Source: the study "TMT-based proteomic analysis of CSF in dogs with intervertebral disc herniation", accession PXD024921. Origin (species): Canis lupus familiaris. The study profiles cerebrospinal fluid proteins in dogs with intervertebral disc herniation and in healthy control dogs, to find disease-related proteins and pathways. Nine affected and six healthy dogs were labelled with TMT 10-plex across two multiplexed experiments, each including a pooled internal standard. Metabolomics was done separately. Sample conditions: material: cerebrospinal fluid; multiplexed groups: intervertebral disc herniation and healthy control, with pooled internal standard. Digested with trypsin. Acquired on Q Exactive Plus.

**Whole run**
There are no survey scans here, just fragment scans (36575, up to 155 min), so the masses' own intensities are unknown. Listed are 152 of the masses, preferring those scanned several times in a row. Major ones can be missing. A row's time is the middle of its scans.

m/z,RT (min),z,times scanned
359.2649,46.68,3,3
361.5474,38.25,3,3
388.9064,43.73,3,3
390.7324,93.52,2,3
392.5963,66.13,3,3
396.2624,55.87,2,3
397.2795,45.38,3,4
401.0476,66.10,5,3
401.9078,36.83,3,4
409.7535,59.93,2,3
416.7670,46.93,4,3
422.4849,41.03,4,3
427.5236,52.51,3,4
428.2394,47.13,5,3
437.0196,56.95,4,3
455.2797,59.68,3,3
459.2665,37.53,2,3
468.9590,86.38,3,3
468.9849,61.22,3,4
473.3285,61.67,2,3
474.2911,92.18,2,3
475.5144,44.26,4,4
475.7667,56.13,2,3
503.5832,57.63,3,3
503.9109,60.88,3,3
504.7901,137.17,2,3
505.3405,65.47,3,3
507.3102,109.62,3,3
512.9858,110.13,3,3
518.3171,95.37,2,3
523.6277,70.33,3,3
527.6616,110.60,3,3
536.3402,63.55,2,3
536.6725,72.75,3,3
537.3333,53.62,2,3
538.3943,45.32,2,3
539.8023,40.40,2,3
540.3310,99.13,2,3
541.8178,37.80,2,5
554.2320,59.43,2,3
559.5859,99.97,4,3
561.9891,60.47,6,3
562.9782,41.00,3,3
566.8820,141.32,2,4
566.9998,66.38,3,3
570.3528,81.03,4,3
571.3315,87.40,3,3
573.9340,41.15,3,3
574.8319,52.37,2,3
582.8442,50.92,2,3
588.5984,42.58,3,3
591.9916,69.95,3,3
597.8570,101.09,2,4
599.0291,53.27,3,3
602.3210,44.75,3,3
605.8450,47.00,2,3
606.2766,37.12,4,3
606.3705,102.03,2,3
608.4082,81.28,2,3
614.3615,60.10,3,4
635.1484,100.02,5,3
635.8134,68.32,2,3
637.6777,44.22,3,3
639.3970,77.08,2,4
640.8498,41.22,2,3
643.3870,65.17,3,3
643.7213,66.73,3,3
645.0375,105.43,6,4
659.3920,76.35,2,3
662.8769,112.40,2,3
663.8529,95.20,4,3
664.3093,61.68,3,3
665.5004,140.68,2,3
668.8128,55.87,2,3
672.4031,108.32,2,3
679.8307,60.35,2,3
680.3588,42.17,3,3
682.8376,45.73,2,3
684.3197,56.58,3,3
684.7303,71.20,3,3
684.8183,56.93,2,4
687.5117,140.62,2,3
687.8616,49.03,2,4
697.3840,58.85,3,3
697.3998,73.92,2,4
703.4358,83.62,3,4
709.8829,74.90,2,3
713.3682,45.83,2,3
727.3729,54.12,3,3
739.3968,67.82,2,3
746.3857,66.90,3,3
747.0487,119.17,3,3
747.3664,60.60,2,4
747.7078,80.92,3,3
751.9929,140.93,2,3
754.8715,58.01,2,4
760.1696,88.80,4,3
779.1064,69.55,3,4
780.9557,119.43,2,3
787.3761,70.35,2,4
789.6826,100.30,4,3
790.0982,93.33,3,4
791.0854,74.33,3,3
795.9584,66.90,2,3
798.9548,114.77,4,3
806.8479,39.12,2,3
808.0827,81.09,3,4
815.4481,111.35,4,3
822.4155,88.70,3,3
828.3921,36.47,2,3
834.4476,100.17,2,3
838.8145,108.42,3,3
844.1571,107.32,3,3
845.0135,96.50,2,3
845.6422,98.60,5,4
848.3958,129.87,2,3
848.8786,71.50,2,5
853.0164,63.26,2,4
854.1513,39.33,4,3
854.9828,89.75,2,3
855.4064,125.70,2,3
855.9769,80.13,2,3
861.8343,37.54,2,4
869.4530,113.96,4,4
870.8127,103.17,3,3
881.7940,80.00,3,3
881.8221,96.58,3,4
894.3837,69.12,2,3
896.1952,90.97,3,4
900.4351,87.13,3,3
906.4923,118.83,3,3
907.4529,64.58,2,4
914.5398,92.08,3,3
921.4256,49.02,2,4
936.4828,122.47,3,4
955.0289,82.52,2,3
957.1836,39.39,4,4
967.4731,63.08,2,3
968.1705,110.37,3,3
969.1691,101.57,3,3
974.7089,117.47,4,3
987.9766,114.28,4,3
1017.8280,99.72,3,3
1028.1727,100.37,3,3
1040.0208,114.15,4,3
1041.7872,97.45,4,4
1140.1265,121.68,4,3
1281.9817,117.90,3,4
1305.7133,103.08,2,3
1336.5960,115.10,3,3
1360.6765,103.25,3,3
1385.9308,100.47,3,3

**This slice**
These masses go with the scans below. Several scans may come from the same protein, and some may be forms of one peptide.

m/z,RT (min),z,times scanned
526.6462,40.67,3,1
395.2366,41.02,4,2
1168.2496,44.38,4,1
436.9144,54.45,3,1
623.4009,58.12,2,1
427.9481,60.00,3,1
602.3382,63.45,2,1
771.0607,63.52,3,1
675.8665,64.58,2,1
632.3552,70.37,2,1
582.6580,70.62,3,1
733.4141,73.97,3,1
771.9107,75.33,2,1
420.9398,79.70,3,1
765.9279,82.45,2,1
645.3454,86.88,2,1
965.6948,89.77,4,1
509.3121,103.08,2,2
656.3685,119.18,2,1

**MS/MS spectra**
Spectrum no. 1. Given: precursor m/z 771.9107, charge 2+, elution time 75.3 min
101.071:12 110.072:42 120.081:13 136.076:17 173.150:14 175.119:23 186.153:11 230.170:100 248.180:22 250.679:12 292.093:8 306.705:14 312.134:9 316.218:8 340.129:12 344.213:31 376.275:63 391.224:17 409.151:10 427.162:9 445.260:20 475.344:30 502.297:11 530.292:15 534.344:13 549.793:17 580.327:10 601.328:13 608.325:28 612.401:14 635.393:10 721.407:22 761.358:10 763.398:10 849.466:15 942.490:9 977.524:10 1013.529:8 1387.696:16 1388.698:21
Fragment assignments:
120.081 imm(F)
230.170 cleaved tag
316.218 a(1)
344.213 b(1)
376.275 y(1)
409.151 int. C[+57.0215]FT
502.297 a(2)
530.292 b(2)
534.344 y(3)
601.328 b(3)
635.393 y(4)
761.358 b(4)
763.398 precursor-NH3++
942.490 y(6)
1013.529 y(7)
Match: [+229.1629]-NWAC[+57.0215]FTGTK[+229.1629] 99%

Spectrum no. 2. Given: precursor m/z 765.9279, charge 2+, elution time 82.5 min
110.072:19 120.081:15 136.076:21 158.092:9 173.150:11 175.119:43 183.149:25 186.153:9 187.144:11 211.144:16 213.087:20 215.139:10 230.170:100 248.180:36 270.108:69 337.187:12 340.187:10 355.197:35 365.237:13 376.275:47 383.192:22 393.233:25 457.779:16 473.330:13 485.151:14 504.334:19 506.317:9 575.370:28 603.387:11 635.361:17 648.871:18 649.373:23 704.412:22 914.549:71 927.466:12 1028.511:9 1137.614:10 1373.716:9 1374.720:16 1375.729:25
Fragment assignments:
136.076 imm(Y)
158.092 y(1)-NH3
175.119 y(1)
230.170 cleaved tag
365.237 a(1)
393.233 b(1)
506.317 b(2)
603.387 y(5)
635.361 b(3)
927.466 b(5)
1028.511 b(6)
1137.614 y(9)
Match: [+229.1629]-YIEYETLTLR isolated at M+1 99%

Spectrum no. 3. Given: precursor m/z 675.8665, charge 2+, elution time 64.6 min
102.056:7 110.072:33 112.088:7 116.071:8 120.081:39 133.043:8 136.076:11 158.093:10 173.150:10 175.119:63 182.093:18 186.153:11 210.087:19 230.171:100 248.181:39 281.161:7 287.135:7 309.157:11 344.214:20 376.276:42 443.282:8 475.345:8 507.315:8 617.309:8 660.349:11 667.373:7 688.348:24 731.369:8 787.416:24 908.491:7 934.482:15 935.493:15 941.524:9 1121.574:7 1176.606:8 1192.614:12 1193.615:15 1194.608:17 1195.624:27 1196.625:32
Fragment assignments:
102.056 imm(E)
112.088 imm(R-NH3)
120.081 imm(F)
158.093 y(1)-NH3
175.119 y(1)
230.171 cleaved tag
287.135 y(2)-NH3
617.309 b(5)
660.349 a(6)
688.348 b(6)
787.416 b(7)
934.482 b(8)
935.493 y(9)
1176.606 b(10)
Match: [+229.1629]-GESGGAVFLER 99%

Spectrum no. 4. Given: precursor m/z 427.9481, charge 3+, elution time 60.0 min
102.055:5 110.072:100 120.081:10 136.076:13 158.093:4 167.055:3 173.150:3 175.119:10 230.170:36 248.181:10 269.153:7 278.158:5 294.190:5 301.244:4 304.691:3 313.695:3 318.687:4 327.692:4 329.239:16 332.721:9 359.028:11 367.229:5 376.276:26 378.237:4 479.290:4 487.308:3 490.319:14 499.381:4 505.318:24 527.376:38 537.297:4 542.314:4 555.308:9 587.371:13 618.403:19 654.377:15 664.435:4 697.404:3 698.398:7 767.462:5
Fragment assignments:
102.055 imm(E)
110.072 imm(H)
230.170 cleaved tag
301.244 a(1)
329.239 b(1)
332.721 b(4)++
376.276 y(1)
378.237 y(4)++
487.308 y(2)-H2O
499.381 a(3)
505.318 y(2)
527.376 b(3)
618.403 y(3)
664.435 b(4)
Match: [+229.1629]-VVVHLEK[+229.1629] 95%
Looks chimeric with: [+229.1629]-HSTVLENLPNK[+229.1629] (4+, m/z 428.25): y(2) 490.319, b(3) 555.308, y(3) 587.371, b(4) 654.377, b(5) 767.462

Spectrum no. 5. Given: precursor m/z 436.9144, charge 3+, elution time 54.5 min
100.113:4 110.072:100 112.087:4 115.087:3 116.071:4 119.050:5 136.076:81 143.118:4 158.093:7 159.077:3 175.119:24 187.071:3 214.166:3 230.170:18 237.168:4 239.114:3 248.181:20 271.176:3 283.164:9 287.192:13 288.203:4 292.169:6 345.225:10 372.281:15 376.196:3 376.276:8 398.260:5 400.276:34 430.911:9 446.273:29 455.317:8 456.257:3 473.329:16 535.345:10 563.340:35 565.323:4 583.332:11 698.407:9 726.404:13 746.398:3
Fragment assignments:
110.072 imm(H)
112.087 imm(R-NH3)
136.076 imm(Y)
158.093 y(1)-NH3
159.077 int. TG
175.119 y(1)
230.170 cleaved tag
239.114 int. HT
271.176 y(2)-NH3
283.164 y(5)-H2O++
287.192 b(1)
288.203 y(2)
292.169 y(5)++
345.225 y(3)
372.281 a(2)
400.276 b(2)
430.911 precursor-H2O+++
446.273 y(4)
535.345 a(3)
563.340 b(3)
565.323 y(5)-H2O
583.332 y(5)
698.407 a(4)
726.404 b(4)
746.398 y(6)
Match: [+229.1629]-GIYYHTGLR 99%

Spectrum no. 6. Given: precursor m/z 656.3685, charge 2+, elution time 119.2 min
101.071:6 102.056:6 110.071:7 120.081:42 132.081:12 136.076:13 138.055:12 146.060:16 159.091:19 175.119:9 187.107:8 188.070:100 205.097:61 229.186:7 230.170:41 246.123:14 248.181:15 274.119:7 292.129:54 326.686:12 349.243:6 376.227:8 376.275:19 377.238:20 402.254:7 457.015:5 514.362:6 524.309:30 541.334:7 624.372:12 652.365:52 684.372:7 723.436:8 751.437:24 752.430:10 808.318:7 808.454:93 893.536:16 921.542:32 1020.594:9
Fragment assignments:
101.071 imm(Q)
120.081 imm(F)
159.091 imm(W)
187.107 int. VS
205.097 y(1)
230.170 cleaved tag
274.119 y(2)-H2O
292.129 y(2)
349.243 a(1)
377.238 b(1)
524.309 b(2)
624.372 a(3)
652.365 b(3)
723.436 a(4)
751.437 b(4)
808.454 b(5)
921.542 b(6)
1020.594 b(7)
Match: [+229.1629]-FFQVGLVSW 99%

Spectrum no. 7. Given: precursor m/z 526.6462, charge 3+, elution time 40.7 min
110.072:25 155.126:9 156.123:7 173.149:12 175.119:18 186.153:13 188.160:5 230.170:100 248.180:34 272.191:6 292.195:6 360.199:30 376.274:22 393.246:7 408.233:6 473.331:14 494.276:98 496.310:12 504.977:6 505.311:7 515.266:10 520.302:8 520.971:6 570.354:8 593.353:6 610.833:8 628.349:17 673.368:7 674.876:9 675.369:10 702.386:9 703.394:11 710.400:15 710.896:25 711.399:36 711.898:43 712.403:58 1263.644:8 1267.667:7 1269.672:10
Fragment assignments:
110.072 imm(H)
230.170 cleaved tag
376.274 y(1)
496.310 y(2)-NH3
520.971 precursor-NH3+++
570.354 y(3)
593.353 y(6)++
Match: [+229.1629]-YK[+229.1629]EEGHK[+229.1629] 90%

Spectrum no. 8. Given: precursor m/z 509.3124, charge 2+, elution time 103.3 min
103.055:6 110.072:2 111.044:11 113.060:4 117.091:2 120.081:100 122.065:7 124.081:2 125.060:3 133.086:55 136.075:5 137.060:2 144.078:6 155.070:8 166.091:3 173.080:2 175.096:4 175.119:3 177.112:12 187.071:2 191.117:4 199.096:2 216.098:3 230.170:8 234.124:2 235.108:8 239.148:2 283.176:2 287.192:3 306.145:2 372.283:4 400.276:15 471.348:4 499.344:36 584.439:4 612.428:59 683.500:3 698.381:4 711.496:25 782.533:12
Fragment assignments: none made
Match: no reliable match

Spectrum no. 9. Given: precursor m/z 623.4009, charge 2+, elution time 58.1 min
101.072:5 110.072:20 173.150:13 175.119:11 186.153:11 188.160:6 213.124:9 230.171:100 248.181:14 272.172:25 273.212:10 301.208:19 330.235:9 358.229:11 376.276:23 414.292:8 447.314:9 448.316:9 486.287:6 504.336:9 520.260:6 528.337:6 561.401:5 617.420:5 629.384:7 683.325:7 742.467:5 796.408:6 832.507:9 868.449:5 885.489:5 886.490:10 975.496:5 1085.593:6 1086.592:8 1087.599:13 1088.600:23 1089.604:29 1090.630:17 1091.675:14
Fragment assignments:
101.072 imm(Q)
230.171 cleaved tag
273.212 a(1)
301.208 b(1)
376.276 y(1)
414.292 b(2)
504.336 y(2)
528.337 b(3)
617.420 y(3)
629.384 b(4)
742.467 b(5)
832.507 y(5)
Match: [+229.1629]-AINTIQK[+229.1629] 99%

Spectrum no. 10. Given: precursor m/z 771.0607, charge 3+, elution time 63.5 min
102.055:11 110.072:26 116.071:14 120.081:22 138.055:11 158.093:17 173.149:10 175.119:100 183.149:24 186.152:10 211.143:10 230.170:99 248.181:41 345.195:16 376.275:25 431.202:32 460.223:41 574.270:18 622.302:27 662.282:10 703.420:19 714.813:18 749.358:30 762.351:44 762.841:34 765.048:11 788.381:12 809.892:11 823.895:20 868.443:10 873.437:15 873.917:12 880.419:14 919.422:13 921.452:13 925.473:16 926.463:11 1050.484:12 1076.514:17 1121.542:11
Fragment assignments:
102.055 imm(E)
120.081 imm(F)
158.093 y(1)-NH3
175.119 y(1)
230.170 cleaved tag
345.195 b(1)
460.223 b(2)
574.270 b(3)
788.381 b(11)++
823.895 b(12)++
868.443 y(14)++
873.437 b(13)++
925.473 y(15)++
1121.542 y(11)
Match: [+229.1629]-DDNPC[+57.0215]K[+229.1629]GESGGAVFLER isolated at M+2 99%

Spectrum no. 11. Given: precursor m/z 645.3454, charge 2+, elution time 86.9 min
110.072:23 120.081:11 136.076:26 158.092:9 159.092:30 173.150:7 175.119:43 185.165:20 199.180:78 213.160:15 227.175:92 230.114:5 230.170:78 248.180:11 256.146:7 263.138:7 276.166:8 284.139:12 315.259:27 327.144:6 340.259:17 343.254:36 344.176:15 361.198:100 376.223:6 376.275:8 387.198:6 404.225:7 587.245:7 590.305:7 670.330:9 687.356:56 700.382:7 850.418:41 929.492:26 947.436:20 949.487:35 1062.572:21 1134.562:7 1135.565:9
Fragment assignments:
158.092 y(1)-NH3
159.092 imm(W)
175.119 y(1)
230.170 cleaved tag
315.259 a(1)
343.254 b(1)
361.198 y(2)
587.245 int. PTSWD
929.492 b(6)
947.436 y(7)
Match: [+229.1629]-LPTSWDWR 90%

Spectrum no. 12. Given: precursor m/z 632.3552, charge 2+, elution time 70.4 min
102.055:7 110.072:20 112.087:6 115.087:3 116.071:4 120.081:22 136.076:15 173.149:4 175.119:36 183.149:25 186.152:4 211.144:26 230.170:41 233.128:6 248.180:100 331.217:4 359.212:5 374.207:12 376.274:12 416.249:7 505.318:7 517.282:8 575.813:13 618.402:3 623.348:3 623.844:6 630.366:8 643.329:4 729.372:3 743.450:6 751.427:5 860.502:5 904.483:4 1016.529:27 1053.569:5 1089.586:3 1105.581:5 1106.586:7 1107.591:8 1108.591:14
Fragment assignments:
102.055 imm(E)
112.087 imm(R-NH3)
175.119 y(1)
230.170 cleaved tag
331.217 a(1)
359.212 b(1)
517.282 b(3)
630.366 b(4)
743.450 b(5)
904.483 y(8)
Match: [+229.1629]-ESAILMVDR isolated at M+1 75%

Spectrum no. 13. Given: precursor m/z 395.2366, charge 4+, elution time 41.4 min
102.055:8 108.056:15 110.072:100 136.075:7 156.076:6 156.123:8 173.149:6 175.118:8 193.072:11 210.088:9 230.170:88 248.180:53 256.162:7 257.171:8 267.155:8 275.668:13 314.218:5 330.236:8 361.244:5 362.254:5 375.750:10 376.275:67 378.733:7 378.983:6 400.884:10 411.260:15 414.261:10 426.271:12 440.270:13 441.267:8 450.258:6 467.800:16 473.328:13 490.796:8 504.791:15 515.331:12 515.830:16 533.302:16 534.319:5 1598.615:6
Fragment assignments:
102.055 imm(E)
110.072 imm(H)
136.075 imm(Y)
230.170 cleaved tag
257.171 y(2)++
375.750 b(2)++
376.275 y(1)
440.270 b(3)++
504.791 b(4)++
533.302 b(5)++
Match: [+229.1629]-YK[+229.1629]EEGHK[+229.1629] 98%

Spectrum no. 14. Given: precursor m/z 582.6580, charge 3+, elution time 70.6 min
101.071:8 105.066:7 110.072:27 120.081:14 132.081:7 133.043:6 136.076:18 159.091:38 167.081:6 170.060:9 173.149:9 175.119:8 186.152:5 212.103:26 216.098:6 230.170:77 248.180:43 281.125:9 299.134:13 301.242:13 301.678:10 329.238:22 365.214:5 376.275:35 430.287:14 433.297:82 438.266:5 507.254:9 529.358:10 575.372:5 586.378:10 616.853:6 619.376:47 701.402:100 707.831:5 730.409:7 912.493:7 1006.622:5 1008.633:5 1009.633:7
Fragment assignments:
101.071 imm(Q)
159.091 imm(W)
212.103 int. PN
216.098 int. SQ
230.170 cleaved tag
281.125 int. PNS-H2O
299.134 int. PNS
301.242 a(1)
301.678 y(3)-NH3++
329.238 b(1)
376.275 y(1)
430.287 b(2)
433.297 y(2)
529.358 b(3)
586.378 b(4)
619.376 y(3)
701.402 b(5)
730.409 y(4)-NH3
912.493 b(7)
Match: [+229.1629]-VTVGDPNSQWGK[+229.1629] 99%

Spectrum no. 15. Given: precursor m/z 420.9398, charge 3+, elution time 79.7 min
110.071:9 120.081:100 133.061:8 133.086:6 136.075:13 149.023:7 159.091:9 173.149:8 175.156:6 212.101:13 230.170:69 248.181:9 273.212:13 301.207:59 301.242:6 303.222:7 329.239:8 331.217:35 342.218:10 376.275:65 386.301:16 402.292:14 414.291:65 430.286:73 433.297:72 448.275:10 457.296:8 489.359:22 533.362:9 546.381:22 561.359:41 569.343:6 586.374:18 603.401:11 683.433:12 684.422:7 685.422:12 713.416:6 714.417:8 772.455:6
Fragment assignments:
120.081 imm(F)
212.101 int. PN
230.170 cleaved tag
273.212 a(1)
301.207 b(1)
342.218 y(4)-NH3++
376.275 y(1)
414.291 b(2)
489.359 y(2)
533.362 a(3)
561.359 b(3)
586.374 y(3)-NH3
603.401 y(3)
683.433 y(4)-NH3
772.455 b(5)
Match: [+229.1629]-AIFPNLK[+229.1629] 99%

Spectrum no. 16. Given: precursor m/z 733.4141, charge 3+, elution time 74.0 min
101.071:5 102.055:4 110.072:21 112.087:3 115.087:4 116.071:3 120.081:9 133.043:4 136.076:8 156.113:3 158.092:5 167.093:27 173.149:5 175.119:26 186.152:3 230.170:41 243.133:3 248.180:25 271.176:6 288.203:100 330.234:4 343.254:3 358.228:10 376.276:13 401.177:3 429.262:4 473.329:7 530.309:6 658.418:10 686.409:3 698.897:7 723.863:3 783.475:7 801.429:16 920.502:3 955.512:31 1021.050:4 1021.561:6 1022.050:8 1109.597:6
Fragment assignments:
101.071 imm(Q)
102.055 imm(E)
112.087 imm(R-NH3)
158.092 y(1)-NH3
175.119 y(1)
230.170 cleaved tag
271.176 y(2)-NH3
288.203 y(2)
330.234 a(1)
358.228 b(1)
429.262 b(2)
530.309 b(3)
686.409 b(5)
698.897 y(12)++
783.475 y(7)
801.429 b(6)
920.502 y(17)++
955.512 b(16)++
Match: [+229.1629]-QATVGDINTERPGLLDLR isolated at M+1 90%

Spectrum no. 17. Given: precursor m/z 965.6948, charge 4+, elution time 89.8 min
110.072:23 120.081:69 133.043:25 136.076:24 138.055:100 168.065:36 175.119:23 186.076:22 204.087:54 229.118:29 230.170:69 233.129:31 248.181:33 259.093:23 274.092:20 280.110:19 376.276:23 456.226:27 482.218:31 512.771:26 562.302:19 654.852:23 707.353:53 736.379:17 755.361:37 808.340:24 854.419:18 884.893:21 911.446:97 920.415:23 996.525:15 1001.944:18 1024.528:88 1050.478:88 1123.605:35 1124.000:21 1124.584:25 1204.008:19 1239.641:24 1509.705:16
Fragment assignments:
120.081 imm(F)
133.043 imm(C(cam))
136.076 imm(Y)
175.119 y(1)
229.118 int. VE
230.170 cleaved tag
259.093 int. EE
482.218 y(3)
707.353 b(4)
755.361 y(10)++
808.340 y(6)
854.419 b(5)
884.893 y(13)++
911.446 b(6)
920.415 y(14)++
996.525 a(7)
1001.944 y(15)++
1024.528 b(7)
1050.478 y(16)++
1123.605 b(8)
1124.000 y(17)++
1204.008 y(18)++
1509.705 y(10)
Match: [+229.1629]-YAQDFGLVEEAC[+57.0215]FPYAGSDSPC[+57.0215]K[+229.1629]PNDC[+57.0215]FR isolated at M+1 99%

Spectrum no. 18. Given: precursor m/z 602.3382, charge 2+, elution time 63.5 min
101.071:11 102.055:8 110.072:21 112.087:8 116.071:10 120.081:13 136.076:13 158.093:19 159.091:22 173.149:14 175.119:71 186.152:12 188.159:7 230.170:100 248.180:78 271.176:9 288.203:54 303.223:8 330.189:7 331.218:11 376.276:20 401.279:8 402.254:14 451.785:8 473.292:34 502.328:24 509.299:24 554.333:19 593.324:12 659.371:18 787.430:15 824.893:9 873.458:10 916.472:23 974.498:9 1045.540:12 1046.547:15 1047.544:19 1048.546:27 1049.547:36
Fragment assignments:
101.071 imm(Q)
102.055 imm(E)
112.087 imm(R-NH3)
158.093 y(1)-NH3
159.091 imm(W)
175.119 y(1)
230.170 cleaved tag
271.176 y(2)-NH3
288.203 y(2)
303.223 a(1)
331.218 b(1)
402.254 b(2)
473.292 b(3)
659.371 b(4)
787.430 b(5)
873.458 y(7)
916.472 b(6)
Match: [+229.1629]-TAAWQEIR 99%

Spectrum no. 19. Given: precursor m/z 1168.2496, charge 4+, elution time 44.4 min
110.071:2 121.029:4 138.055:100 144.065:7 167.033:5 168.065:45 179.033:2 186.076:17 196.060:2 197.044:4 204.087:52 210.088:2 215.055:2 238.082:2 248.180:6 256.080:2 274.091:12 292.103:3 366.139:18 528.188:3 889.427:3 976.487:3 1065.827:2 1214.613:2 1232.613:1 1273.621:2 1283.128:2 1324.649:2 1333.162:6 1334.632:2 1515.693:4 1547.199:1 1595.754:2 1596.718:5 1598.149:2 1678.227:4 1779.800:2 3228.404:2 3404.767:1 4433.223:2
Fragment assignments: none made
Match: no peptide assigned

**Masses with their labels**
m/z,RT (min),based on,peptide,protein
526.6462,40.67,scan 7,[+229.1629]-YK[+229.1629]EEGHK[+229.1629],CTSC
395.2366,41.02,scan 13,[+229.1629]-YK[+229.1629]EEGHK[+229.1629],CTSC
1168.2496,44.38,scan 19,unknown,-
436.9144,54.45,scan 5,[+229.1629]-GIYYHTGLR,CTSC
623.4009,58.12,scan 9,[+229.1629]-AINTIQK[+229.1629],CTSC
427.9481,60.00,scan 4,[+229.1629]-VVVHLEK[+229.1629],CTSC
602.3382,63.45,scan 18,[+229.1629]-TAAWQEIR,Complement C2 (A0A8I3NQQ5)
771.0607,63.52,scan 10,[+229.1629]-DDNPC[+57.0215]K[+229.1629]GESGGAVFLER isolated at M+2,Complement C2 (A0A8I3NQQ5)
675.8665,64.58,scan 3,[+229.1629]-GESGGAVFLER,Complement C2 (A0A8I3NQQ5)
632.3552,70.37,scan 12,[+229.1629]-ESAILMVDR isolated at M+1 (uncertain),"Complement C2 (A0A8I3NQQ5), if the peptide is right"
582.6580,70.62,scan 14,[+229.1629]-VTVGDPNSQWGK[+229.1629],Complement C2 (A0A8I3NQQ5)
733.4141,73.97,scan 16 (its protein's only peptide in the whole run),[+229.1629]-QATVGDINTERPGLLDLR isolated at M+1,DBI (rests on one peptide)
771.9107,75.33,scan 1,[+229.1629]-NWAC[+57.0215]FTGTK[+229.1629],CTSC
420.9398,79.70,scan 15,[+229.1629]-AIFPNLK[+229.1629],Complement C2 (A0A8I3NQQ5)
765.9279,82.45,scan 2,[+229.1629]-YIEYETLTLR isolated at M+1,CTSC
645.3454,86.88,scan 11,[+229.1629]-LPTSWDWR,CTSC
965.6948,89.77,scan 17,[+229.1629]-YAQDFGLVEEAC[+57.0215]FPYAGSDSPC[+57.0215]K[+229.1629]PNDC[+57.0215]FR isolated at M+1,CTSC
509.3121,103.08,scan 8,unknown,-
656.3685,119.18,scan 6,[+229.1629]-FFQVGLVSW,Complement C2 (A0A8I3NQQ5)

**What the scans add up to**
- Scans 1, 2, 4, 5, 7, 9, 11, 13 and 17: 8 peptides of Dipeptidyl peptidase 1 (CTSC, O97578). These scans cover residues 39-45, 82-88, 108-116, 152-158, 165-174, 204-211, 283-311 and 358-366 of its 435 residues.
- Scans 3, 6, 10, 14, 15 and 18: 6 peptides of Complement C2 (C2, A0A8I3NQQ5). These scans cover residues 396-403, 555-566, 682-688, 706-722 and 726-734 of its 784 residues. Scan 12 may belong here too.